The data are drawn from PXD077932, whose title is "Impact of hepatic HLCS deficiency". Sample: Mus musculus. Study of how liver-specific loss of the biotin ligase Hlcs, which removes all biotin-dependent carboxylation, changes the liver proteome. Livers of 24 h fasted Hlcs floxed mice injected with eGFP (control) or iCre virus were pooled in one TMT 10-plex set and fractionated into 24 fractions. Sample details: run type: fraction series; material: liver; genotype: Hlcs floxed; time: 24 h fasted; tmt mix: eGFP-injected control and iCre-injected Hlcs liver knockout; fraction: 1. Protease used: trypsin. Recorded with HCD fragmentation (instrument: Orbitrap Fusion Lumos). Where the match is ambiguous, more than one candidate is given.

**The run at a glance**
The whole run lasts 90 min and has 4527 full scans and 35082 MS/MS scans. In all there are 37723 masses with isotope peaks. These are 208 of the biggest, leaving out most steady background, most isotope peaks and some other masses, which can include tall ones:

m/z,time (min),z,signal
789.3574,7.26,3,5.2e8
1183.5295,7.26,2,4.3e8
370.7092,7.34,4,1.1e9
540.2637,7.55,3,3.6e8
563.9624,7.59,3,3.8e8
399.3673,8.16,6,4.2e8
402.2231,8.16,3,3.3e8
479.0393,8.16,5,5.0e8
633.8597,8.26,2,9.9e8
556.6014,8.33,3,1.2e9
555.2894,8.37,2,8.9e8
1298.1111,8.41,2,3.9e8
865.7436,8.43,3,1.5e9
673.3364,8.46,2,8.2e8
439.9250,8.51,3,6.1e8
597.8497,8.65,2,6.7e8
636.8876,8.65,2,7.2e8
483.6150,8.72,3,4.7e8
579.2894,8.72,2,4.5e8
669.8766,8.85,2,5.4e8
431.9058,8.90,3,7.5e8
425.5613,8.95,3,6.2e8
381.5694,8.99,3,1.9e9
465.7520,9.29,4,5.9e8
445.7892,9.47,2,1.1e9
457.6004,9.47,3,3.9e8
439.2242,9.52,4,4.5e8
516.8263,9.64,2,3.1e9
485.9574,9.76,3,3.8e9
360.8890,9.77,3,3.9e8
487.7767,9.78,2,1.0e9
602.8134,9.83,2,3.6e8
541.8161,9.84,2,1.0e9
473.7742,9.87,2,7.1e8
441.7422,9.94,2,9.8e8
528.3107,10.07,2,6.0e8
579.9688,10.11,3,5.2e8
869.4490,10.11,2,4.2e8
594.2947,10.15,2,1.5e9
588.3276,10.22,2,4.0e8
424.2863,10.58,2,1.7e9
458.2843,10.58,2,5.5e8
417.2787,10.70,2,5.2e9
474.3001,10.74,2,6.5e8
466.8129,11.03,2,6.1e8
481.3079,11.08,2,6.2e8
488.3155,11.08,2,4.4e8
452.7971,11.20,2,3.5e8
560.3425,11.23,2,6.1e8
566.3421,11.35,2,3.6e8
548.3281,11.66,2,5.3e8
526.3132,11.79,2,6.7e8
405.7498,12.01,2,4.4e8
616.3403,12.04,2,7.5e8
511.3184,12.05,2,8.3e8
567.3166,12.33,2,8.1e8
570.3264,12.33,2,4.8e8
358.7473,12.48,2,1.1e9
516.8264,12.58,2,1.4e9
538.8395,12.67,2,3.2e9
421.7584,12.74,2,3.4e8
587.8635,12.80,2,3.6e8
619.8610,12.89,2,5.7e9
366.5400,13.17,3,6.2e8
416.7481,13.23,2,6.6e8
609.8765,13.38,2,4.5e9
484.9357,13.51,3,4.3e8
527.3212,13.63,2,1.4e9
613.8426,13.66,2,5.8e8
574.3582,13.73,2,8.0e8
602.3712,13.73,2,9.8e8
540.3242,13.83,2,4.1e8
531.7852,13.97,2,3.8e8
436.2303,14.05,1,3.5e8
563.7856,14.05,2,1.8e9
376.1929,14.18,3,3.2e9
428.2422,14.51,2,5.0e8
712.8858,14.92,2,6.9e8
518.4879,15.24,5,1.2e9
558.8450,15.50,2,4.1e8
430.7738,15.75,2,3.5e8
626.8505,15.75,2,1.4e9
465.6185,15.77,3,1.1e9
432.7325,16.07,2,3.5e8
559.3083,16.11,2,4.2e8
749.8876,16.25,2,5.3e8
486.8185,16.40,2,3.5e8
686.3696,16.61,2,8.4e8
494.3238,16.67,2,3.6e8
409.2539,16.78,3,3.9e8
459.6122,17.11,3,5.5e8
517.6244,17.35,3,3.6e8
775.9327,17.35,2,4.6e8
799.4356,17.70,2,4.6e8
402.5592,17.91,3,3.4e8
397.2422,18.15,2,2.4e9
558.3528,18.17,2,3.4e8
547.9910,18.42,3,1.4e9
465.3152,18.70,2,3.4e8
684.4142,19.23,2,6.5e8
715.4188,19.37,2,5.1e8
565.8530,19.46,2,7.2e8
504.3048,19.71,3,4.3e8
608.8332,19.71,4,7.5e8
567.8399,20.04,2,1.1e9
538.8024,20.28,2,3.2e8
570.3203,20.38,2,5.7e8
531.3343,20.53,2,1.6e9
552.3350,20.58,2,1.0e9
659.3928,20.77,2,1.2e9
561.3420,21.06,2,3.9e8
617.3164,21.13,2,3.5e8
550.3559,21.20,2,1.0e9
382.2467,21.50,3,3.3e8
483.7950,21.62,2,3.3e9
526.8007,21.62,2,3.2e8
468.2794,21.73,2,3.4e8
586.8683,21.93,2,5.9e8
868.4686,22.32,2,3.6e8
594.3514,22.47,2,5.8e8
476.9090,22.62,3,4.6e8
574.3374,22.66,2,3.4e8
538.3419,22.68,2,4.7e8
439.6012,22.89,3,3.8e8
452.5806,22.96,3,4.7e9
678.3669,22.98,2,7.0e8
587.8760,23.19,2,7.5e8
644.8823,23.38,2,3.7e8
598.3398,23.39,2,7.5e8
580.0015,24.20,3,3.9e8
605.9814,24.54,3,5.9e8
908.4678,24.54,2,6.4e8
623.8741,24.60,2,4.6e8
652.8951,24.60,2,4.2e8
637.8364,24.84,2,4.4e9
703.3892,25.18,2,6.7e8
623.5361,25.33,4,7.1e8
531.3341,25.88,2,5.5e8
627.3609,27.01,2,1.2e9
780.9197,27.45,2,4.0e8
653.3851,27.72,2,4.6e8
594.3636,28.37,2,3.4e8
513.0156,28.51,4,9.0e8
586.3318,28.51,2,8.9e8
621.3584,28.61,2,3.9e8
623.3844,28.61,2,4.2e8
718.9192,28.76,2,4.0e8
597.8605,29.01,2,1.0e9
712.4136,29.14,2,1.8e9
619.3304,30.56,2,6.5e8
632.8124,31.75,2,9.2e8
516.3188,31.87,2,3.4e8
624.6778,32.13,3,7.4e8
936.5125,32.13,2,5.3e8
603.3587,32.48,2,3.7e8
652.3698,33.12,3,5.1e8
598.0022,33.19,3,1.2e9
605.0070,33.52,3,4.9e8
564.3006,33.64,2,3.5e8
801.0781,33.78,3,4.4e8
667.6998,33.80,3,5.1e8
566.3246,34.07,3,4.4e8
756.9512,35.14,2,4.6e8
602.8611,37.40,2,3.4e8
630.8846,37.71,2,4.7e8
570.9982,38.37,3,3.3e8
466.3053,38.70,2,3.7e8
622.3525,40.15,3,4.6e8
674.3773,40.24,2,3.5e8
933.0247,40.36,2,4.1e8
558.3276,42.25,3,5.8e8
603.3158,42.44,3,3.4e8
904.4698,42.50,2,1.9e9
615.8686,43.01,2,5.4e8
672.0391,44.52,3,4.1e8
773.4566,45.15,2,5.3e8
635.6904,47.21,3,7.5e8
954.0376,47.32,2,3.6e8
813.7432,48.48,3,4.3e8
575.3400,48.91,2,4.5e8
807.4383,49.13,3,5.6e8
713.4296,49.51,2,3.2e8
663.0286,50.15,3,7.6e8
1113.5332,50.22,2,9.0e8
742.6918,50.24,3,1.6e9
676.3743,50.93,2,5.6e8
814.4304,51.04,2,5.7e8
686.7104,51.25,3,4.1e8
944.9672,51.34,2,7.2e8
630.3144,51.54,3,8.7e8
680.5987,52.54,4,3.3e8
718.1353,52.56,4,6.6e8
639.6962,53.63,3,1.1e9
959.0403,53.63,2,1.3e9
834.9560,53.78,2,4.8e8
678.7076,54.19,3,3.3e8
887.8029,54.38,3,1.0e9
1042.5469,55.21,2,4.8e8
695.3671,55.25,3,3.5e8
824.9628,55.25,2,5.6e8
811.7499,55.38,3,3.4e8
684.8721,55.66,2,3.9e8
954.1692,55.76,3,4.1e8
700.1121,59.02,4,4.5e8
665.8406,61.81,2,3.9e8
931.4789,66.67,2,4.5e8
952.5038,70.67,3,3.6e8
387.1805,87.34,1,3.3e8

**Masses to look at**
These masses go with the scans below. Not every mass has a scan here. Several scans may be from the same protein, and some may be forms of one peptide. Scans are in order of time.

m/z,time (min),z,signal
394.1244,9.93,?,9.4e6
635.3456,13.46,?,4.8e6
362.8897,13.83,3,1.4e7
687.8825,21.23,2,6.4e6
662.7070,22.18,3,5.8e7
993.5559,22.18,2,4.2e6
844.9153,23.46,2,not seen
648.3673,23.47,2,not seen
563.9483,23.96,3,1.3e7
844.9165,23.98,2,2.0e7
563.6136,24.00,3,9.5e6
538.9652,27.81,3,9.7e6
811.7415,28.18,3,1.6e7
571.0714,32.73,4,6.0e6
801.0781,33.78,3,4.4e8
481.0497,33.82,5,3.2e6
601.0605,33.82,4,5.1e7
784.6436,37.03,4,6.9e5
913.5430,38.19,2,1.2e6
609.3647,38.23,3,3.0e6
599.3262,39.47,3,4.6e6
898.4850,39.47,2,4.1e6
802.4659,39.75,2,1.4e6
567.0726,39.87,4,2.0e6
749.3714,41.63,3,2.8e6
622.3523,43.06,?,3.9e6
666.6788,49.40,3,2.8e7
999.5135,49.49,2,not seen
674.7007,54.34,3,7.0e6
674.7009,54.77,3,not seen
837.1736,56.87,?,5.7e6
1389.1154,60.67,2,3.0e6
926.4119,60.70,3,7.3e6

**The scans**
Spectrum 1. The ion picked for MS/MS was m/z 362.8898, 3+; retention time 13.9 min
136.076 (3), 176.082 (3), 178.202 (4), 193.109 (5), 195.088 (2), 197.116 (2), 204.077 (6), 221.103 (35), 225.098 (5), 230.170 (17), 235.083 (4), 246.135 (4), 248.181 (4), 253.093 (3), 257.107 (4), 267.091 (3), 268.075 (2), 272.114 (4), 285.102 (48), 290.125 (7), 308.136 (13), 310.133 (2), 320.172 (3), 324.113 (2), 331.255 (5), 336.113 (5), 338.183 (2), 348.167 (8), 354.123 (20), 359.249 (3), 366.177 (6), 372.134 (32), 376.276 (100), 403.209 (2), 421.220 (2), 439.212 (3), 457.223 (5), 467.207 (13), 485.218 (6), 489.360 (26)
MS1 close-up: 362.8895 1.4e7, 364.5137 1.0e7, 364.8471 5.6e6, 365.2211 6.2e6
Peak labels:
376.276	y1
489.360	y2
285.102	b2
372.134	b3
485.218	b4
359.249	y1-NH3
221.103	b2-CH4SO
267.091	b2-H2O
308.136	b3-CH4SO
354.123	b3-H2O
421.220	b4-CH4SO
467.207	b4-H2O
257.107	a2
457.223	a4
225.098	int(HS)
320.172	int(HSL-H2O)
338.183	int(HSL)
230.170	intact tag
Interpretation: M[+15.9949]HSLLIK[+229.1629]
Probability correct: 90%
Other contenders: MH[+15.9949]SLLIK[+229.1629] (prob. 5%)
Same sequence; the site is what is uncertain.
Source protein: Coatomer subunit alpha (Copa, Q8CIE6)

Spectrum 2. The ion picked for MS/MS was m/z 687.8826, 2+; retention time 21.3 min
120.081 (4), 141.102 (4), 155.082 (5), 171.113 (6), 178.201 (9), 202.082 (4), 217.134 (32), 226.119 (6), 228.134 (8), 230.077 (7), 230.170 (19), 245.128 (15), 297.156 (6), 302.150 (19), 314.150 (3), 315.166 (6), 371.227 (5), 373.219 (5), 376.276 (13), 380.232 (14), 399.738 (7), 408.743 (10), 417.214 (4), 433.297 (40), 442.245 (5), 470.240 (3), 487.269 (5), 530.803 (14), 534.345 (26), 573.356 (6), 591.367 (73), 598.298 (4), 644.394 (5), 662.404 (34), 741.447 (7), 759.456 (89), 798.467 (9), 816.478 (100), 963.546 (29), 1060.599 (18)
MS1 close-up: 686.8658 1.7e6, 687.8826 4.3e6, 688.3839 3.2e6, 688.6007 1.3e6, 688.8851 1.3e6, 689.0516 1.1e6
Peak labels:
376.276	y1
433.297	y2
534.345	y3
591.367	y4
662.404	y5
759.456	y6
380.232	y6(2+)
816.478	y7
408.743	y7(2+)
963.546	y8
1060.599	y9
530.803	y9(2+)
171.113	b2
228.134	b3
315.166	b4
573.356	y4-H2O
644.394	y5-H2O
741.447	y6-H2O
371.227	y6-H2O(2+)
798.467	y7-H2O
399.738	y7-H2O(2+)
297.156	b4-H2O
598.298	b7-H2O
155.082	int(GP)
202.082	int(GGS)
217.134	int(PF-CO)
226.119	int(GPA)
245.128	int(PF)
302.150	int(PFG)
470.240	int(PFGPA)
120.081	F immonium
230.170	intact tag
Interpretation: LGGSPFGPAGTGK[+229.1629]
Probability correct: 99%
Source protein: Cytoplasmic dynein 1 heavy chain 1 (Dync1h1, Q9JHU4)

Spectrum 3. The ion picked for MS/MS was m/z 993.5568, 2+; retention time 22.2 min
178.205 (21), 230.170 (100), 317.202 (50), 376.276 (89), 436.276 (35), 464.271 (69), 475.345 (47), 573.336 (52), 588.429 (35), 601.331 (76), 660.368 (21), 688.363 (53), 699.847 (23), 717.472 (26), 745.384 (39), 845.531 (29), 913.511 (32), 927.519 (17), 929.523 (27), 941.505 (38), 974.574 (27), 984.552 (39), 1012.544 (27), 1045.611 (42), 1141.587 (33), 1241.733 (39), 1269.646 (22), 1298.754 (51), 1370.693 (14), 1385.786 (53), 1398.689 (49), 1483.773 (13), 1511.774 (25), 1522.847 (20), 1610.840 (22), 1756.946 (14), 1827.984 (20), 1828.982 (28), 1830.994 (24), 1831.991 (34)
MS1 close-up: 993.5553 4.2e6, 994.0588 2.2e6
Peak labels:
376.276	y1
475.345	y2
588.429	y3
717.472	y4
845.531	y5
974.574	y6
1045.611	y7
1241.733	y9
1298.754	y10
1385.786	y11
1522.847	y12
317.202	b1
464.271	b2
601.331	b3
688.363	b4
745.384	b5
941.505	b7
1012.544	b8
1141.587	b9
1269.646	b10
1398.689	b11
699.847	b11(2+)
1511.774	b12
1610.840	b13
436.276	a2
573.336	a3
660.368	a4
913.511	a7
1370.693	a11
1483.773	a12
984.552	precursor-H2O(2+)
230.170	intact tag
Interpretation: [+229.1629]-SFHSGPVAEQEIVK[+229.1629]
Probability correct: 99%
Source protein: Indolethylamine N-methyltransferase (Inmt, P40936)

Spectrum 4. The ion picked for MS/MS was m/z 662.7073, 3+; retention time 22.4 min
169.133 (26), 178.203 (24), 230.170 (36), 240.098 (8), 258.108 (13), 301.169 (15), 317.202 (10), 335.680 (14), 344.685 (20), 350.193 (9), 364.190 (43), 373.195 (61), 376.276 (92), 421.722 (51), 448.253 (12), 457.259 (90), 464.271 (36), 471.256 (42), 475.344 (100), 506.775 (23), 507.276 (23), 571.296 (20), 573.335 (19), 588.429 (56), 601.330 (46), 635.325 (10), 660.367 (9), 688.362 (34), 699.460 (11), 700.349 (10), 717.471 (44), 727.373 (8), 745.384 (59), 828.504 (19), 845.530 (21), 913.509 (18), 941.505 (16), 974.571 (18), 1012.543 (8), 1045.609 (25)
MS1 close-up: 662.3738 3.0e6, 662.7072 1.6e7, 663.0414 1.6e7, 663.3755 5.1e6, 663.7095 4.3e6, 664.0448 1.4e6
Same neutral mass as scan 3, in a different charge state and at about the same time. Recurring here: scan 3's b8, y1, y2, y3, y4, y5, y6 and y7.
Peak labels:
376.276	y1
475.344	y2
588.429	y3
717.471	y4
845.530	y5
974.571	y6
1045.609	y7
317.202	b1
464.271	b2
601.330	b3
301.169	b3(2+)
688.362	b4
344.685	b4(2+)
745.384	b5
373.195	b5(2+)
421.722	b6(2+)
941.505	b7
471.256	b7(2+)
1012.543	b8
506.775	b8(2+)
571.296	b9(2+)
635.325	b10(2+)
699.460	y4-H2O
828.504	y5-NH3
335.680	b4-H2O(2+)
727.373	b5-H2O
364.190	b5-H2O(2+)
573.335	a3
660.367	a4
913.509	a7
240.098	int(EQ-H2O)
258.108	int(EQ)
230.170	intact tag
507.276	b8(2+) iso1
Interpretation: [+229.1629]-SFHSGPVAEQEIVK[+229.1629]
Probability correct: 99%
Source protein: Indolethylamine N-methyltransferase (Inmt, P40936)

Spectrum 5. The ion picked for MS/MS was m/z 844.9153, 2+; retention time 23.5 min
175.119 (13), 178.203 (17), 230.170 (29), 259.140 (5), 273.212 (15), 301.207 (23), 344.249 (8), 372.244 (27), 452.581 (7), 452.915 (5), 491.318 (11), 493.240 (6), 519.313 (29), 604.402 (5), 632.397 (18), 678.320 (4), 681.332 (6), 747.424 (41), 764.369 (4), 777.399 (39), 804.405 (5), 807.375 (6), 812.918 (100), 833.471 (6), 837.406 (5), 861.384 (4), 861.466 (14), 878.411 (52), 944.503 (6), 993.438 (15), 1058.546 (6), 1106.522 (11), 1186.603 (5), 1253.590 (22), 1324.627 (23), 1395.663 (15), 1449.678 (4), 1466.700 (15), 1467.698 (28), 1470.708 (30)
Peak labels:
175.119	y1
681.332	y5
301.207	b1
372.244	b2
519.313	b3
632.397	b4
747.424	b5
861.466	b6
259.140	y2-NH3
764.369	y6-CH4SO
878.411	y7-CH4SO
993.438	y8-CH4SO
1106.522	y9-CH4SO
1253.590	y10-CH4SO
1324.627	y11-CH4SO
944.503	b7-CH4SO
1058.546	b8-CH4SO
1186.603	b9-CH4SO
1395.663	b10-H2O
273.212	a1
344.249	a2
491.318	a3
604.402	a4
833.471	a6
812.918	precursor-CH4SO(2+)
230.170	intact tag
Interpretation: [+229.1629]-AAFIDNM[+15.9949]NQYTR
Probability correct: 99%
Source protein: Kynurenine--oxoglutarate transaminase 3 (Kyat3, Q71RI9)

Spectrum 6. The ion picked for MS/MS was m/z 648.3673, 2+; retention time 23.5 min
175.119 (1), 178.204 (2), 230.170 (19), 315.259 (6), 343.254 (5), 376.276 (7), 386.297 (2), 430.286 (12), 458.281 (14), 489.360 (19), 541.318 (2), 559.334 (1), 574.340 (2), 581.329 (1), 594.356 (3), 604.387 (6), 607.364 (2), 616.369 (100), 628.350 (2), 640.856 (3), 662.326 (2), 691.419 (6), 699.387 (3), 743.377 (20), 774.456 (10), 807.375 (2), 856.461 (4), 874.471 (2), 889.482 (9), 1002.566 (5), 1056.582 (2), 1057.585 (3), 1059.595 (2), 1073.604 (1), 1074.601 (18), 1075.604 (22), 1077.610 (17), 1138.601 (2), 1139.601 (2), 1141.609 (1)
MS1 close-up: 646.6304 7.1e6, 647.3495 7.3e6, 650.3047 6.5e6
Peak labels:
376.276	y1
489.360	y2
604.387	y3
691.419	y4
343.254	b1
458.281	b2
807.375	b5
774.456	y5-CH4SO
889.482	y6-CH4SO
541.318	b3-CH4SO
628.350	b4-CH4SO
743.377	b5-CH4SO
856.461	b6-CH4SO
315.259	a1
430.286	a2
616.369	precursor-CH4SO(2+)
230.170	intact tag
Interpretation: [+229.1629]-LDM[+15.9949]SDLK[+229.1629]
Probability correct: 99%
Source protein: Acyl-CoA desaturase 1 (Scd1, P13516) (or a close relative)

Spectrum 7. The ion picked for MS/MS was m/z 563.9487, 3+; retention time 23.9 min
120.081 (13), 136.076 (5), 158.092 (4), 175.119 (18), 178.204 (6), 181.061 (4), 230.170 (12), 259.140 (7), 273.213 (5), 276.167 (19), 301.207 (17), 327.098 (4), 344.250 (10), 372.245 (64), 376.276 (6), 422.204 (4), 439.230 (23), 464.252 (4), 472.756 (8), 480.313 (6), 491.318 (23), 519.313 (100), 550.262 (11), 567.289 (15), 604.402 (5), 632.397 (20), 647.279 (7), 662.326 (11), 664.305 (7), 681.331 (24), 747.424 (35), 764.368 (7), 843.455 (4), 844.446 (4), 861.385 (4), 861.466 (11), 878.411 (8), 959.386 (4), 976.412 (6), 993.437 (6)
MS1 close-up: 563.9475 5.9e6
Peak labels:
175.119	y1
276.167	y2
439.230	y3
567.289	y4
681.331	y5
301.207	b1
372.245	b2
519.313	b3
632.397	b4
747.424	b5
861.466	b6
158.092	y1-NH3
259.140	y2-NH3
422.204	y3-NH3
550.262	y4-NH3
664.305	y5-NH3
764.368	y6-CH4SO
878.411	y7-CH4SO
993.437	y8-CH4SO
843.455	b6-H2O
844.446	b6-NH3
273.213	a1
344.250	a2
491.318	a3
604.402	a4
120.081	F immonium
136.076	Y immonium
230.170	intact tag
Interpretation: [+229.1629]-AAFIDNM[+15.9949]NQYTR selected as M+1
Probability correct: 99%
Source protein: Kynurenine--oxoglutarate transaminase 3 (Kyat3, Q71RI9)

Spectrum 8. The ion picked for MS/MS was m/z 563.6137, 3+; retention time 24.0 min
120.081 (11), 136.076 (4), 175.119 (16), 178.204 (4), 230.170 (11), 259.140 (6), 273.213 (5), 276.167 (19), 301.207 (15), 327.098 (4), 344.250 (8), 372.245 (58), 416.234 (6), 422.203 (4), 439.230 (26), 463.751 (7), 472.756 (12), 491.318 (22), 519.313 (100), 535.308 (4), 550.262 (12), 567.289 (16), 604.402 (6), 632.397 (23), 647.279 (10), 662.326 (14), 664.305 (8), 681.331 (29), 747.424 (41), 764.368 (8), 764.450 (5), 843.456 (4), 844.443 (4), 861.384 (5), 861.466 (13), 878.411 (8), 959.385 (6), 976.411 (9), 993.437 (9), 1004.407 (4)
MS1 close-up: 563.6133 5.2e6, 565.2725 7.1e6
The same neutral mass as scan 5, at another charge. Recurring here: that scan's b1, b2, b3, b4, b5, b6, y1 and y5.
Peak labels:
175.119	y1
276.167	y2
439.230	y3
567.289	y4
681.331	y5
301.207	b1
372.245	b2
519.313	b3
632.397	b4
747.424	b5
861.466	b6
259.140	y2-NH3
422.203	y3-NH3
550.262	y4-NH3
664.305	y5-NH3
764.368	y6-CH4SO
878.411	y7-CH4SO
993.437	y8-CH4SO
843.456	b6-H2O
844.443	b6-NH3
273.213	a1
344.250	a2
491.318	a3
604.402	a4
120.081	F immonium
136.076	Y immonium
230.170	intact tag
Interpretation: [+229.1629]-AAFIDNM[+15.9949]NQYTR
Probability correct: 99%
Source protein: Kynurenine--oxoglutarate transaminase 3 (Kyat3, Q71RI9)

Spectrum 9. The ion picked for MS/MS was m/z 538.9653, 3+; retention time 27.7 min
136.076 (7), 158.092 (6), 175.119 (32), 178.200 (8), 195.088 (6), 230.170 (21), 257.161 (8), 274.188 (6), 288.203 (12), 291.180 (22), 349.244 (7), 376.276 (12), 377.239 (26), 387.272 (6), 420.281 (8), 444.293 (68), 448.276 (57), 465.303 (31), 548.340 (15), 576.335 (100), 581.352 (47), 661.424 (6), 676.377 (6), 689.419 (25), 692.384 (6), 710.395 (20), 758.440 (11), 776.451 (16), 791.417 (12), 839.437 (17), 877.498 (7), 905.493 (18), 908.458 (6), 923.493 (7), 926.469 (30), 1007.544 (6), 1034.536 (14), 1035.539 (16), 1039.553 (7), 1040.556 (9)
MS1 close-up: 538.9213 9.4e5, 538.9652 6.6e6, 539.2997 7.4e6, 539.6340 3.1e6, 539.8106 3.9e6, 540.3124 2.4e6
Peak labels:
175.119	y1
274.188	y2
387.272	y3
444.293	y4
581.352	y5
291.180	y5(2+)
710.395	y6
839.437	y7
926.469	y8
1039.553	y9
377.239	b1
448.276	b2
576.335	b3
689.419	b4
776.451	b5
905.493	b6
1034.536	b7
158.092	y1-NH3
257.161	y2-NH3
692.384	y6-H2O
908.458	y8-H2O
758.440	b5-H2O
349.244	a1
420.281	a2
548.340	a3
661.424	a4
877.498	a6
195.088	int(HG)
230.170	intact tag
1035.539	b7 iso1
1040.556	y9 iso1
Interpretation: [+229.1629]-FAQLSEEHGIVR
Probability correct: 99%
Source protein: Major urinary protein 20 (Mup20, Q5FW60)

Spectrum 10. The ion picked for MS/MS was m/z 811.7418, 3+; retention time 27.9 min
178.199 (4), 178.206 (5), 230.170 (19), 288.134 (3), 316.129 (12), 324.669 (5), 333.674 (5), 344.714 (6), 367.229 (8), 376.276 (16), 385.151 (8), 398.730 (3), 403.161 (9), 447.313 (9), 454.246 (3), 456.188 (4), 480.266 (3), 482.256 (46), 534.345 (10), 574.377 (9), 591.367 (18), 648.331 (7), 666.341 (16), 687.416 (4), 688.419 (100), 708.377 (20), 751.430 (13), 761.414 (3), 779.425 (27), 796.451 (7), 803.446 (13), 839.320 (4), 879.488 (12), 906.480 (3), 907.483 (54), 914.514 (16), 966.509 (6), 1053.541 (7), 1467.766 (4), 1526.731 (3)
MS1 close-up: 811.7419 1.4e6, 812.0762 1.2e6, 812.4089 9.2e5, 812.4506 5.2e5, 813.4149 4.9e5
Peak labels:
376.276	y1
447.313	y2
534.345	y3
591.367	y4
688.419	y5
344.714	y5(2+)
803.446	y6
966.509	y7
1053.541	y8
1526.731	y12
367.229	b1
482.256	b2
666.341	b4
333.674	b4(2+)
779.425	b5
907.483	b6
454.246	b6(2+)
648.331	b4-H2O
324.669	b4-H2O(2+)
761.414	b5-H2O
751.430	a5
879.488	a6
288.134	int(PW[+31.9898]-CO)
316.129	int(PW[+31.9898])
385.151	int(PW[+31.9898]S-H2O)
403.161	int(PW[+31.9898]S)
230.170	intact tag
Interpretation: [+229.1629]-HDPSLQPW[+31.9898]SASYDPGSAK[+229.1629]
Probability correct: 85%
Source protein: Carbonic anhydrase 3 (Ca3, P16015)

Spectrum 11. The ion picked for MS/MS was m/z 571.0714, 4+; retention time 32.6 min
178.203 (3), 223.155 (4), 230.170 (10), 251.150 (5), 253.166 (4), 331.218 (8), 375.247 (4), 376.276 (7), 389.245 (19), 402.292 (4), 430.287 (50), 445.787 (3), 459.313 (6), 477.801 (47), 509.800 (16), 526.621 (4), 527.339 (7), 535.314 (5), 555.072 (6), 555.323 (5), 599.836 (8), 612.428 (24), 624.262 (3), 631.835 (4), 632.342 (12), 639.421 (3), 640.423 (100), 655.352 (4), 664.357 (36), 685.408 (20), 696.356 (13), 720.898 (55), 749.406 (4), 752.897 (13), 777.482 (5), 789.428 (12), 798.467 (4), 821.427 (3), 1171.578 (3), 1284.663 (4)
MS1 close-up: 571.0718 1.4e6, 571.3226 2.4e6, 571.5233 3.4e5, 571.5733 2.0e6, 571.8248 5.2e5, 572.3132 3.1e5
Peak labels:
376.276	y1
749.406	y4
509.800	y6(2+)
631.835	y8(2+)
696.356	y9(2+)
752.897	y10(2+)
821.427	y11(2+)
331.218	b1
430.287	b2
527.339	b3
640.423	b4
777.482	b5
389.245	b5(2+)
445.787	b6(2+)
632.342	b9(2+)
459.313	y2-CH4SO
685.408	y4-CH4SO
477.801	y6-CH4SO(2+)
599.836	y8-CH4SO(2+)
664.357	y9-CH4SO(2+)
720.898	y10-CH4SO(2+)
789.428	y11-CH4SO(2+)
402.292	a2
612.428	a4
555.072	precursor-CH4SO(4+)
223.155	int(LH-CO)
251.150	int(LH)
230.170	intact tag
555.323	precursor-CH4SO(4+) iso1
Interpretation: [+229.1629]-TVPLHLEEDIRPEM[+15.9949]K[+229.1629]
Probability correct: 99%
Source protein: Acyl-CoA desaturase 1 (Scd1, P13516)

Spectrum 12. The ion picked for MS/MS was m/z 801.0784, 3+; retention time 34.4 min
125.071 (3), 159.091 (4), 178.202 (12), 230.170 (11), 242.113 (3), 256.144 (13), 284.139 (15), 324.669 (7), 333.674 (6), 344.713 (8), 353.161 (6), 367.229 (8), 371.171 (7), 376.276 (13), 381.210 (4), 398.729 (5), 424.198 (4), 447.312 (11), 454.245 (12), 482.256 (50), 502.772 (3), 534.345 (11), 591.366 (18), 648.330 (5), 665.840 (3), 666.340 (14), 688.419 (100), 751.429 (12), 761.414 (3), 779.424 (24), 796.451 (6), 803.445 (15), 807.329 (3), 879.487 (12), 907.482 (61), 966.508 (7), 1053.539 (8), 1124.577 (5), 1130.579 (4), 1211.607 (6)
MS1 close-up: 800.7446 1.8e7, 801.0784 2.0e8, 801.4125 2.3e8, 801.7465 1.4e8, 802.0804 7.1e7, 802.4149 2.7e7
Against scan 10, the neutral mass is about 31.99 Da lighter. Shared peaks include scan 10's y2, y3, y4, y5, y5(2+), y6, y7 and y8.
Peak labels:
376.276	y1
447.312	y2
534.345	y3
591.366	y4
688.419	y5
344.713	y5(2+)
803.445	y6
966.508	y7
1053.539	y8
1124.577	y9
1211.607	y10
367.229	b1
482.256	b2
666.340	b4
333.674	b4(2+)
779.424	b5
907.482	b6
454.245	b6(2+)
502.772	b7(2+)
648.330	b4-H2O
324.669	b4-H2O(2+)
761.414	b5-H2O
381.210	b5-H2O(2+)
665.840	b10-H2O(2+)
751.429	a5
879.487	a6
242.113	int(PGS)
256.144	int(PW-CO)
284.139	int(PW)
353.161	int(PWS-H2O)
371.171	int(PWS)
159.091	W immonium
230.170	intact tag
Interpretation: [+229.1629]-HDPSLQPWSASYDPGSAK[+229.1629]
Probability correct: 99%
Source protein: Carbonic anhydrase 3 (Ca3, P16015)

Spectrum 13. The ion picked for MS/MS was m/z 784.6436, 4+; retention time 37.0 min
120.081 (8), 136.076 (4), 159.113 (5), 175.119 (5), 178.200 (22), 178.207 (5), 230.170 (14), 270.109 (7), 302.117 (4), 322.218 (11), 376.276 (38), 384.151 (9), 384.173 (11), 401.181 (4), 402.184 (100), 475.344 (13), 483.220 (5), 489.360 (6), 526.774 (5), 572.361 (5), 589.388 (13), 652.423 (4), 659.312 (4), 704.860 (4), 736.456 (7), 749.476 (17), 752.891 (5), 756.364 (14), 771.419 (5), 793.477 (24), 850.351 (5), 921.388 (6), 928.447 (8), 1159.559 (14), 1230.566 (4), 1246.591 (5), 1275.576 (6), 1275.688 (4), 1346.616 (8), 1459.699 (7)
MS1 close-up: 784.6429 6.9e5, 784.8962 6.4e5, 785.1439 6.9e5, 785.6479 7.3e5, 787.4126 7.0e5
Peak labels:
175.119	y1
659.312	y6
756.364	y7
928.447	y9
526.774	b7(2+)
401.181	y3-NH3
1275.688	b10-CH4SO
704.860	b11-H2O(2+)
136.076	Y immonium
230.170	intact tag
Interpretation: [+229.1629]-PAHM[+15.9949]LQEISSSYTTTTTITAPPSGNER
Probability correct: 60%
Source protein: Acyl-CoA desaturase 1 (Scd1, P13516), if the peptide is right

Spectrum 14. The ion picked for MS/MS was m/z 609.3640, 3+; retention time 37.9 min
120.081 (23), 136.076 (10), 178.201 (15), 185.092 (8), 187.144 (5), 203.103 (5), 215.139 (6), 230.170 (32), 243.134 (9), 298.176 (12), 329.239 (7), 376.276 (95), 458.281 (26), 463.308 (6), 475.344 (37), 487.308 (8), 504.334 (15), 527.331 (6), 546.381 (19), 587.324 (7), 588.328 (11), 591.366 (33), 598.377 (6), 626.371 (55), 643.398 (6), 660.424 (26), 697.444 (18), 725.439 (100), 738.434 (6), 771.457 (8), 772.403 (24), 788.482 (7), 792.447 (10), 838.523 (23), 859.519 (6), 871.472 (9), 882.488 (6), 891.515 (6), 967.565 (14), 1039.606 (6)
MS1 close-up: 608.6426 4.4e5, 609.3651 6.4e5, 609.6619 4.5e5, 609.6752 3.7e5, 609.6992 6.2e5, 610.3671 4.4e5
Peak labels:
376.276	y1
475.344	y2
546.381	y3
660.424	y4
788.482	y5
859.519	y6
329.239	b1
458.281	b2
626.371	b4
725.439	b5
838.523	b6
967.565	b7
643.398	y4-NH3
771.457	y5-NH3
598.377	a4
697.444	a5
215.139	int(IE-CO)
243.134	int(IE)
230.170	intact tag
Interpretation: [+229.1629]-VEPAVIEAQNAVK[+229.1629]
Probability correct: 99%
Source protein: Cytoplasmic dynein 1 heavy chain 1 (Dync1h1, Q9JHU4)

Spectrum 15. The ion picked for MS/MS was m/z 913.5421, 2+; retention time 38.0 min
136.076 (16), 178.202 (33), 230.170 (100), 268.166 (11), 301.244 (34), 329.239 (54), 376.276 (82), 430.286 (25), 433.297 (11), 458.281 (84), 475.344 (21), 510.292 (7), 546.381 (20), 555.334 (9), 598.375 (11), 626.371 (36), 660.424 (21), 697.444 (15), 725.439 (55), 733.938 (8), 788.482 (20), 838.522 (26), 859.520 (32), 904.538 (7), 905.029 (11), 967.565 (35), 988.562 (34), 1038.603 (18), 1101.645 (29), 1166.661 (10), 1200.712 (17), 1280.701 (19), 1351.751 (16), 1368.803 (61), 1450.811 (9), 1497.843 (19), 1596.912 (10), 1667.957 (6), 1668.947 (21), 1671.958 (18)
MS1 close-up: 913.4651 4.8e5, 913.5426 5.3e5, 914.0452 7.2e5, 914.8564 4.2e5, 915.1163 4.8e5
The same neutral mass as scan 14, at another charge and at about the same time. The peaks in common include that scan's b6, b7, y1, y2, y3, y4, y5 and y6.
Peak labels:
376.276	y1
475.344	y2
546.381	y3
660.424	y4
788.482	y5
859.520	y6
988.562	y7
1101.645	y8
1200.712	y9
1368.803	y11
1497.843	y12
329.239	b1
458.281	b2
555.334	b3
626.371	b4
725.439	b5
838.522	b6
967.565	b7
1038.603	b8
1166.661	b9
1280.701	b10
1351.751	b11
1450.811	b12
301.244	a1
430.286	a2
598.375	a4
697.444	a5
904.538	precursor-H2O(2+)
905.029	precursor-NH3(2+)
268.166	int(PAV)
510.292	int(PAVIE)
230.170	intact tag
Interpretation: [+229.1629]-VEPAVIEAQNAVK[+229.1629]
Probability correct: 99%
Source protein: Cytoplasmic dynein 1 heavy chain 1 (Dync1h1, Q9JHU4)

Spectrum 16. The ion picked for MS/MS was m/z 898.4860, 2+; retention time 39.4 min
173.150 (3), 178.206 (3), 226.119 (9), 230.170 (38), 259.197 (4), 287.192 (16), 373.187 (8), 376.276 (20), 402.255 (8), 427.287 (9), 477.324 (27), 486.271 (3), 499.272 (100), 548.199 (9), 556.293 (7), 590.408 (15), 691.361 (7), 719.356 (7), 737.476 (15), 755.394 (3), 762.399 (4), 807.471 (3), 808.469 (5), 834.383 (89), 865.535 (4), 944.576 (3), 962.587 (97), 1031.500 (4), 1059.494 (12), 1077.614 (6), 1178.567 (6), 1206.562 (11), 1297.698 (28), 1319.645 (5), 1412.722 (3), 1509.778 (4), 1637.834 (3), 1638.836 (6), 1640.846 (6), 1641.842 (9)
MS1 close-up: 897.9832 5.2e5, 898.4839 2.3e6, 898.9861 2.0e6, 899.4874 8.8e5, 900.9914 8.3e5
Peak labels:
376.276	y1
477.324	y2
590.408	y3
737.476	y4
865.535	y5
962.587	y6
1077.614	y7
1297.698	y9
1412.722	y10
1509.778	y11
755.394	y11(2+)
287.192	b1
499.272	b3
556.293	b4
719.356	b5
834.383	b6
1059.494	b8
1206.562	b9
1319.645	b10
944.576	y6-H2O
259.197	a1
691.361	a5
1031.500	a8
1178.567	a9
226.119	int(PQ)
373.187	int(PQF)
486.271	int(PQFI)
548.199	int(PN[+0.9840]GYD)
230.170	intact tag
Interpretation: [+229.1629]-GPN[+0.9840]GYDPQFITK[+229.1629]
Probability correct: 99%
Source protein: Putative helicase MOV-10 (Mov10, P23249)

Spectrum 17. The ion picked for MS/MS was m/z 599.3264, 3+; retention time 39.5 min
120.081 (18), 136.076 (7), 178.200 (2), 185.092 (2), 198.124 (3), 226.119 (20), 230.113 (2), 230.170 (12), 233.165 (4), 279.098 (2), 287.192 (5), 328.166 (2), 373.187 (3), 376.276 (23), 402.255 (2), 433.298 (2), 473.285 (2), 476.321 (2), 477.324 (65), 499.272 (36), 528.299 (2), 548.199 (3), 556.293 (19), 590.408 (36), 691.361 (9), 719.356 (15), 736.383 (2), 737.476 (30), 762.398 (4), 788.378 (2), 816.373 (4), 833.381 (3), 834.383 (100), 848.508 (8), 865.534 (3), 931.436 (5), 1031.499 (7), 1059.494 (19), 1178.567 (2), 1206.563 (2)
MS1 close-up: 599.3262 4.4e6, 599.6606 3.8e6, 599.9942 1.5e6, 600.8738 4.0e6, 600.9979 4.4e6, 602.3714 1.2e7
Same neutral mass as scan 16, in a different charge state and at about the same time. The peaks in common include scan 16's b6, b8, b9, y1, y2, y3, y4 and y5.
Peak labels:
376.276	y1
477.324	y2
590.408	y3
737.476	y4
865.534	y5
287.192	b1
499.272	b3
556.293	b4
719.356	b5
834.383	b6
931.436	b7
1059.494	b8
1206.563	b9
848.508	y5-NH3
473.285	y6-NH3(2+)
816.373	b6-H2O
528.299	a4
691.361	a5
1031.499	a8
1178.567	a9
198.124	int(PQ-CO)
226.119	int(PQ)
279.098	int(YD)
373.187	int(PQF)
548.199	int(PN[+0.9840]GYD)
120.081	F immonium
136.076	Y immonium
230.170	intact tag
Interpretation: [+229.1629]-GPN[+0.9840]GYDPQFITK[+229.1629]
Probability correct: 98%
Source protein: Putative helicase MOV-10 (Mov10, P23249)

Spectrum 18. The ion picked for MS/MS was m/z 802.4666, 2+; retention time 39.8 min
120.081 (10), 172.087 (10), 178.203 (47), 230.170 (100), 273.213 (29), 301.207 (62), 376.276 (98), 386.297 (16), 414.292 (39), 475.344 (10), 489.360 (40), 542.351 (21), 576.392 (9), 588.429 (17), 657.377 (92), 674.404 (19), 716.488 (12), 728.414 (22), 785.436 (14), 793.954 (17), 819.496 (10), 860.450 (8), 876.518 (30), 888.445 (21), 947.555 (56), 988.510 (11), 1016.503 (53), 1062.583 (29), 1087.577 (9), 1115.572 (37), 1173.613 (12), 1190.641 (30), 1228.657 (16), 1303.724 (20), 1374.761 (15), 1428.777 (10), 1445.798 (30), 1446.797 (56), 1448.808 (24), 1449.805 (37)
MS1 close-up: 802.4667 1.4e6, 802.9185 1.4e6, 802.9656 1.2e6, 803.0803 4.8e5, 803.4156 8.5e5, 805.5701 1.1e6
Peak labels:
376.276	y1
489.360	y2
588.429	y3
716.488	y4
819.496	y5
876.518	y6
947.555	y7
1062.583	y8
1190.641	y9
1303.724	y10
301.207	b1
414.292	b2
542.351	b3
657.377	b4
728.414	b5
785.436	b6
888.445	b7
1016.503	b8
1115.572	b9
1228.657	b10
1173.613	y9-NH3
273.213	a1
386.297	a2
860.450	a7
988.510	a8
1087.577	a9
793.954	precursor-NH3(2+)
230.170	intact tag
Interpretation: [+229.1629]-AIQDAGCQVLK[+229.1629]
Probability correct: 99%
Source protein: Indolethylamine N-methyltransferase (Inmt, P40936)

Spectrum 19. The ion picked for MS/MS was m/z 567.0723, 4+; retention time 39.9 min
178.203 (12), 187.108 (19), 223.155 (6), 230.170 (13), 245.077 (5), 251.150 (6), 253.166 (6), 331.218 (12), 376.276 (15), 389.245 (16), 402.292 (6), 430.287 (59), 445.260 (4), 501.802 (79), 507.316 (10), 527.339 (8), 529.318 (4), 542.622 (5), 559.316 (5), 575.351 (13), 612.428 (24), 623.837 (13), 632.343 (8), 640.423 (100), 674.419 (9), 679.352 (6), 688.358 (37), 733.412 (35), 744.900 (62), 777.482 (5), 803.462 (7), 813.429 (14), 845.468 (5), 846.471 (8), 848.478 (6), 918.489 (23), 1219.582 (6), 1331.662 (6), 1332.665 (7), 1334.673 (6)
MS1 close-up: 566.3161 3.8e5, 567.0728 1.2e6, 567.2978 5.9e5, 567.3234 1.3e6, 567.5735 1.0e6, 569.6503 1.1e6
Against scan 11, the neutral mass is about 16.00 Da lighter. Recurring here: that scan's b1, b2, b3, b4, b5, b5(2+), b9(2+) and y1. Moved by the same mass, divided by the ion's charge: scan 11's y4 to 733.412, y6(2+) to 501.802, y8(2+) to 623.837, y9(2+) to 688.358, y10(2+) to 744.900.
Peak labels:
376.276	y1
507.316	y2
733.412	y4
445.260	y5(2+)
501.802	y6(2+)
559.316	y7(2+)
623.837	y8(2+)
688.358	y9(2+)
744.900	y10(2+)
813.429	y11(2+)
542.622	y11(3+)
331.218	b1
430.287	b2
527.339	b3
640.423	b4
777.482	b5
389.245	b5(2+)
632.343	b9(2+)
679.352	y9-H2O(2+)
402.292	a2
612.428	a4
223.155	int(LH-CO)
245.077	int(ED)
251.150	int(LH)
230.170	intact tag
Interpretation: [+229.1629]-TVPLHLEEDIRPEMK[+229.1629]
Probability correct: 99%
Source protein: Acyl-CoA desaturase 1 (Scd1, P13516)

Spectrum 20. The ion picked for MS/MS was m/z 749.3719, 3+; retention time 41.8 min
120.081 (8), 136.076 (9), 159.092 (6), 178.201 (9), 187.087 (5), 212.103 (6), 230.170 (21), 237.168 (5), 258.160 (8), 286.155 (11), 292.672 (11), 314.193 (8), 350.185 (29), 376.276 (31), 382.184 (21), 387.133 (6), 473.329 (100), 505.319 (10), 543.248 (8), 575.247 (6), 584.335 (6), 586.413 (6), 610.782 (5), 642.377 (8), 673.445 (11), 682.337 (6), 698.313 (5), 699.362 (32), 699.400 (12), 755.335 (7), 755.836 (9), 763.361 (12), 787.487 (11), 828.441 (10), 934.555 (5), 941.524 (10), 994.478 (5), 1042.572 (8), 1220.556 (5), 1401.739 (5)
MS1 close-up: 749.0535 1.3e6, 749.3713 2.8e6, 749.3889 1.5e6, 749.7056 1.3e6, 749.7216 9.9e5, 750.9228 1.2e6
Peak labels:
376.276	y1
473.329	y2
237.168	y2(2+)
586.413	y3
673.445	y4
787.487	y5
934.555	y6
763.361	b4
382.184	b4(2+)
575.247	b7(2+)
584.335	b3-CH4SO
699.362	b4-CH4SO
387.133	int(PEC[+57.0215])
120.081	F immonium
136.076	Y immonium
230.170	intact tag
Interpretation: [+229.1629]-RM[+15.9949]DDPEC[+57.0215]YFNSLPK[+229.1629]
Probability correct: 99%
Source protein: Kynurenine--oxoglutarate transaminase 3 (Kyat3, Q71RI9)

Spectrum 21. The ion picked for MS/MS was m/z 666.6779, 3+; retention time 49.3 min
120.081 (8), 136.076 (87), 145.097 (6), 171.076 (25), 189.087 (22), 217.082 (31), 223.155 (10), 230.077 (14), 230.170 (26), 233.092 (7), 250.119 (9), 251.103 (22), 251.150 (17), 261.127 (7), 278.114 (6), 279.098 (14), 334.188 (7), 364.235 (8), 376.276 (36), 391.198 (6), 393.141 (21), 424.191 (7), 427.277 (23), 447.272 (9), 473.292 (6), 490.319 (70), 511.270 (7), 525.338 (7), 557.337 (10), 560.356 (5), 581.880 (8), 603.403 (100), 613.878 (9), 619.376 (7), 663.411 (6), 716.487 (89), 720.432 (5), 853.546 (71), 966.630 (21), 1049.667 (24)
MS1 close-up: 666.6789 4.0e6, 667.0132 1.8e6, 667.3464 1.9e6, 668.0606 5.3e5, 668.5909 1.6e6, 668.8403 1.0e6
Peak labels:
376.276	y1
490.319	y2
603.403	y3
716.487	y4
853.546	y5
427.277	y5(2+)
966.630	y6
557.337	y7(2+)
613.878	y8(2+)
217.082	b2
473.292	y2-NH3
1049.667	y7-CH4SO
525.338	y7-CH4SO(2+)
581.880	y8-CH4SO(2+)
189.087	a2
223.155	int(IH-CO)
230.077	int(DN)
250.119	int(NY-CO)
251.103	int(DY-CO)
251.150	int(IH)
261.127	int(IM[+15.9949])
278.114	int(NY)
279.098	int(DY)
364.235	int(IHL)
391.198	int(NYI)
393.141	int(YDN)
424.191	int(YIM[+15.9949])
511.270	int(IM[+15.9949]IH)
136.076	Y immonium
230.170	intact tag
Interpretation: TDYDNYIM[+15.9949]IHLINK[+229.1629]
Probability correct: 99%
Source protein: Major urinary protein 20 (Mup20, Q5FW60) (or a close relative)

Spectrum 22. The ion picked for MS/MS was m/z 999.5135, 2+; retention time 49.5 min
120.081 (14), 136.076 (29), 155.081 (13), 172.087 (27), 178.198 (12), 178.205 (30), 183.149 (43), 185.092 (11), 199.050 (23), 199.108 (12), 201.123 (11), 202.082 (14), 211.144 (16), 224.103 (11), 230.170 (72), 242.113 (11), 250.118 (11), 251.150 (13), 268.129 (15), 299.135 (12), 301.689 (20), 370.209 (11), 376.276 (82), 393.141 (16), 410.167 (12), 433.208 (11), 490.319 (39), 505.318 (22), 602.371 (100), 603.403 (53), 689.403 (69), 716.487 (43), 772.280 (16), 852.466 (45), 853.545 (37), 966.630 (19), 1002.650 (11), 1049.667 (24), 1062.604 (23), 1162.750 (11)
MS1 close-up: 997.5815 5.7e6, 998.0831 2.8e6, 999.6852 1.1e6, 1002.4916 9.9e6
Same neutral mass as scan 21, at another charge and at about the same time. Recurring here: scan 21's y1, y2, y3, y4, y5 and y6.
Peak labels:
376.276	y1
490.319	y2
603.403	y3
716.487	y4
853.545	y5
966.630	y6
772.280	b6
1049.667	y7-CH4SO
1162.750	y8-CH4SO
393.141	int(YDN)
136.076	Y immonium
230.170	intact tag
Interpretation: TDYDNYIM[+15.9949]IHLINK[+229.1629]
Probability correct: 99%
Source protein: Major urinary protein 20 (Mup20, Q5FW60) (or a close relative)

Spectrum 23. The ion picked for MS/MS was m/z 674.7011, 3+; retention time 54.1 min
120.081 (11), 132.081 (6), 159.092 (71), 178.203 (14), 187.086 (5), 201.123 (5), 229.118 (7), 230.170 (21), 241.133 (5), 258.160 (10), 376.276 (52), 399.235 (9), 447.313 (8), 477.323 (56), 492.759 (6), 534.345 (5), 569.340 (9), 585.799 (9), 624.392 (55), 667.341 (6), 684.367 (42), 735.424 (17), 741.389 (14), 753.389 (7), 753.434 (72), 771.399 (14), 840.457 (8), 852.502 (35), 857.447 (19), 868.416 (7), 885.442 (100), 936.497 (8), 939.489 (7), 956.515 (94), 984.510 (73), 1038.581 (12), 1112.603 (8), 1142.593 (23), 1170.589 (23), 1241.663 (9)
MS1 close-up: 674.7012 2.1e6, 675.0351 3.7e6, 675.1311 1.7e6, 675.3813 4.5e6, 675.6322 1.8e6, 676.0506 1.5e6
Peak labels:
376.276	y1
477.323	y2
624.392	y3
753.434	y4
852.502	y5
1038.581	y6
399.235	b3
569.340	b5
684.367	b6
771.399	b7
885.442	b8
984.510	b9
492.759	b9(2+)
1170.589	b10
585.799	b10(2+)
735.424	y4-H2O
667.341	b6-NH3
753.389	b7-H2O
868.416	b8-NH3
857.447	a8
956.515	a9
1142.593	a10
201.123	int(LD-CO)
229.118	int(LD)
120.081	F immonium
159.092	W immonium
230.170	intact tag
Interpretation: RIEGLDSNVWVEFTK[+229.1629]
Probability correct: 99%
Source protein: Kynurenine--oxoglutarate transaminase 3 (Kyat3, Q71RI9)

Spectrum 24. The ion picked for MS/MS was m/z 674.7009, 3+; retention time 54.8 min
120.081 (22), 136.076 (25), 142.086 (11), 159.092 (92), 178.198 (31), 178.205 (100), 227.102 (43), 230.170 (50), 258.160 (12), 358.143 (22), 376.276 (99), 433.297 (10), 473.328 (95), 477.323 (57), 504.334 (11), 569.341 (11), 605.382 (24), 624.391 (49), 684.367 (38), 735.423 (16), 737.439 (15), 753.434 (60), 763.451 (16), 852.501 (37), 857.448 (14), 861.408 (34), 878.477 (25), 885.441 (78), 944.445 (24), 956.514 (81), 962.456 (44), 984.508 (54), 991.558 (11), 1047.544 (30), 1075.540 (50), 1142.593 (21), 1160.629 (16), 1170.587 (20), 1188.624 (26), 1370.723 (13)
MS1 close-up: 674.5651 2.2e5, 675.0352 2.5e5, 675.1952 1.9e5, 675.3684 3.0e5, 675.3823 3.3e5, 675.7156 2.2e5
The same precursor as scan 23. Shared peaks include scan 23's b8, b9, b10, y1, y2, y3, y4 and y5.
Peak labels:
376.276	y1
477.323	y2
624.391	y3
753.434	y4
852.501	y5
569.341	b5
684.367	b6
885.441	b8
984.508	b9
1170.587	b10
735.423	y4-H2O
857.448	a8
956.514	a9
1142.593	a10
120.081	F immonium
159.092	W immonium
230.170	intact tag
Interpretation: RIEGLDSNVWVEFTK[+229.1629]
Probability correct: 99%
Source protein: Kynurenine--oxoglutarate transaminase 3 (Kyat3, Q71RI9)

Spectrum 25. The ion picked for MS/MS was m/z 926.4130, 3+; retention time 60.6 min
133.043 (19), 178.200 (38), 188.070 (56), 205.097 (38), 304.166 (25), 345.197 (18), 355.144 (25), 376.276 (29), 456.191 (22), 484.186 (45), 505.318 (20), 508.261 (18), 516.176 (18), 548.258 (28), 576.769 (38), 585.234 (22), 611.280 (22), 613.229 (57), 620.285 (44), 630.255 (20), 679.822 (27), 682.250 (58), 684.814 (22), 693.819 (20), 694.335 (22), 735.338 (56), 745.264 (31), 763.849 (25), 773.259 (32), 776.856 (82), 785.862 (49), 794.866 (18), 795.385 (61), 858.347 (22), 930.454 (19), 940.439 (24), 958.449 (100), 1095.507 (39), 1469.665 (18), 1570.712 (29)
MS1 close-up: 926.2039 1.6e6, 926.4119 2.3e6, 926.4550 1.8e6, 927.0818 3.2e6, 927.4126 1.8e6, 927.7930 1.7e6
Peak labels:
205.097	y1
304.166	y2
345.197	b1
508.261	b2
694.335	b3
795.385	b4
958.449	b5
1095.507	b6
548.258	b6(2+)
576.769	b7(2+)
620.285	b8(2+)
693.819	b9(2+)
794.866	b11(2+)
940.439	b5-H2O
611.280	b8-H2O(2+)
684.814	b9-H2O(2+)
1469.665	b10-H2O
735.338	b10-H2O(2+)
1570.712	b11-H2O
785.862	b11-H2O(2+)
930.454	a5
355.144	int(PPC[+57.0215])
456.191	int(TPPC[+57.0215])
484.186	int(PPC[+57.0215]E)
516.176	int(PC[+57.0215]EE)
613.229	int(PPC[+57.0215]EE)
773.259	int(PPC[+57.0215]EEC[+57.0215])
133.043	C(cam) immonium
Interpretation: [+229.1629]-DYWTYHGSFTTPPC[+57.0215]EEC[+57.0215]IVW
Probability correct: 99%
Source protein: Carbonic anhydrase 3 (Ca3, P16015)

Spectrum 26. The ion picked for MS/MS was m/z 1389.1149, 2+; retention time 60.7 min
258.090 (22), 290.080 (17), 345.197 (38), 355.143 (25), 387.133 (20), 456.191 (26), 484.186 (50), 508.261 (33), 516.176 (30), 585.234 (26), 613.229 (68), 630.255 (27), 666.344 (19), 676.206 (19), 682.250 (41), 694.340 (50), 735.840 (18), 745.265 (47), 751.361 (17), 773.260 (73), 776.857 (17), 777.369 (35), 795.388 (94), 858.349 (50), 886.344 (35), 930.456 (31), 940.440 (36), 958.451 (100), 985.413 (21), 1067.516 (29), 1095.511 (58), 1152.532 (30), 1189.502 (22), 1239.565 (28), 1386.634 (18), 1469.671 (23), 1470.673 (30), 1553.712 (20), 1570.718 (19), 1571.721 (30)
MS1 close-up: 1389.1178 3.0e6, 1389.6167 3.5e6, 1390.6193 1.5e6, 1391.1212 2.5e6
Same neutral mass as scan 25, in a different charge state and at about the same time. Recurring here: scan 25's b1, b2, b3, b4, b5 and b6.
Peak labels:
1189.502	y9
345.197	b1
508.261	b2
694.340	b3
795.388	b4
958.451	b5
1095.511	b6
1152.532	b7
1239.565	b8
1386.634	b9
940.440	b5-H2O
1469.671	b10-H2O
1570.718	b11-H2O
666.344	a3
930.456	a5
1067.516	a6
258.090	int(PC[+57.0215])
290.080	int(C[+57.0215]E)
355.143	int(PPC[+57.0215])
387.133	int(PC[+57.0215]E)
456.191	int(TPPC[+57.0215])
484.186	int(PPC[+57.0215]E)
516.176	int(PC[+57.0215]EE)
613.229	int(PPC[+57.0215]EE)
676.206	int(PC[+57.0215]EEC[+57.0215])
773.260	int(PPC[+57.0215]EEC[+57.0215])
1470.673	b10-H2O iso1
1571.721	b11-H2O iso1
Interpretation: [+229.1629]-DYWTYHGSFTTPPC[+57.0215]EEC[+57.0215]IVW
Probability correct: 99%
Source protein: Carbonic anhydrase 3 (Ca3, P16015)

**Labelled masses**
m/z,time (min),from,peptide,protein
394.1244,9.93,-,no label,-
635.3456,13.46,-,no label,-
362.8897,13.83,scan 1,M[+15.9949]HSLLIK[+229.1629] (site uncertain),Copa
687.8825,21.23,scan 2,LGGSPFGPAGTGK[+229.1629],Dync1h1
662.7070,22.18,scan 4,[+229.1629]-SFHSGPVAEQEIVK[+229.1629],Inmt
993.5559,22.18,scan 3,[+229.1629]-SFHSGPVAEQEIVK[+229.1629],Inmt
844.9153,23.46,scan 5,[+229.1629]-AAFIDNM[+15.9949]NQYTR,Kyat3
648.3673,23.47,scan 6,[+229.1629]-LDM[+15.9949]SDLK[+229.1629],Scd1 (or a close relative)
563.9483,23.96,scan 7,[+229.1629]-AAFIDNM[+15.9949]NQYTR selected as M+1,Kyat3
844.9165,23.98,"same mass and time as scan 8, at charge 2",[+229.1629]-AAFIDNM[+15.9949]NQYTR,Kyat3
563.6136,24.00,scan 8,[+229.1629]-AAFIDNM[+15.9949]NQYTR,Kyat3
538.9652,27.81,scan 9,[+229.1629]-FAQLSEEHGIVR,Mup20
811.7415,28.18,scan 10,[+229.1629]-HDPSLQPW[+31.9898]SASYDPGSAK[+229.1629],Ca3
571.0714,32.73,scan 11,[+229.1629]-TVPLHLEEDIRPEM[+15.9949]K[+229.1629],Scd1
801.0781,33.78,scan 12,[+229.1629]-HDPSLQPWSASYDPGSAK[+229.1629],Ca3
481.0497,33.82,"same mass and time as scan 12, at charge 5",[+229.1629]-HDPSLQPWSASYDPGSAK[+229.1629],Ca3
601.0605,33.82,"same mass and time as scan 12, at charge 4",[+229.1629]-HDPSLQPWSASYDPGSAK[+229.1629],Ca3
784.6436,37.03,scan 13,[+229.1629]-PAHM[+15.9949]LQEISSSYTTTTTITAPPSGNER (uncertain),"Scd1, if the peptide is right"
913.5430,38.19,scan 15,[+229.1629]-VEPAVIEAQNAVK[+229.1629],Dync1h1
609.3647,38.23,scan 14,[+229.1629]-VEPAVIEAQNAVK[+229.1629],Dync1h1
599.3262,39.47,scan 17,[+229.1629]-GPN[+0.9840]GYDPQFITK[+229.1629],Mov10
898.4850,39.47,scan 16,[+229.1629]-GPN[+0.9840]GYDPQFITK[+229.1629],Mov10
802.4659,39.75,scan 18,[+229.1629]-AIQDAGCQVLK[+229.1629],Inmt
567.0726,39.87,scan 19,[+229.1629]-TVPLHLEEDIRPEMK[+229.1629],Scd1
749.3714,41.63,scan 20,[+229.1629]-RM[+15.9949]DDPEC[+57.0215]YFNSLPK[+229.1629],Kyat3
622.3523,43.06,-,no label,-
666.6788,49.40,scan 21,TDYDNYIM[+15.9949]IHLINK[+229.1629],Mup20 (or a close relative)
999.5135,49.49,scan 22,TDYDNYIM[+15.9949]IHLINK[+229.1629],Mup20 (or a close relative)
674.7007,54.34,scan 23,RIEGLDSNVWVEFTK[+229.1629],Kyat3
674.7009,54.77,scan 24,RIEGLDSNVWVEFTK[+229.1629],Kyat3
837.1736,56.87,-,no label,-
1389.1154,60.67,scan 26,[+229.1629]-DYWTYHGSFTTPPC[+57.0215]EEC[+57.0215]IVW,Ca3
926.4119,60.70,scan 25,[+229.1629]-DYWTYHGSFTTPPC[+57.0215]EEC[+57.0215]IVW,Ca3

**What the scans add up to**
- Scans 2, 14 and 15: 2 peptides of Cytoplasmic dynein 1 heavy chain 1 (Dync1h1, Q9JHU4). These scans cover residues 1898-1910 and 3283-3295 of its 4644 residues.
- Scans 3, 4 and 18: 2 peptides of Indolethylamine N-methyltransferase (Inmt, P40936). These scans cover residues 27-40 and 225-235 of its 264 residues.
- Scans 5, 7, 8, 20, 23 and 24: 3 peptides of Kynurenine--oxoglutarate transaminase 3 (Kyat3, Q71RI9). These scans cover residues 45-59, 89-100 and 332-345 of its 455 residues.
- Scans 6, 11 and 19: 2 peptides of Acyl-CoA desaturase 1 (Scd1, P13516). These scans cover residues 33-47 and 196-202 of its 355 residues. 1 of the peptides could also come from a close relative. Scan 13 may belong here too.
- Scans 9, 21 and 22: 2 peptides of Major urinary protein 20 (Mup20, Q5FW60). These scans cover residues 114-127 and 153-164 of its 181 residues. 1 of the peptides could also come from a close relative.
- Scans 10, 12, 25 and 26: 2 peptides of Carbonic anhydrase 3 (Ca3, P16015). These scans cover residues 40-57 and 189-208 of its 260 residues.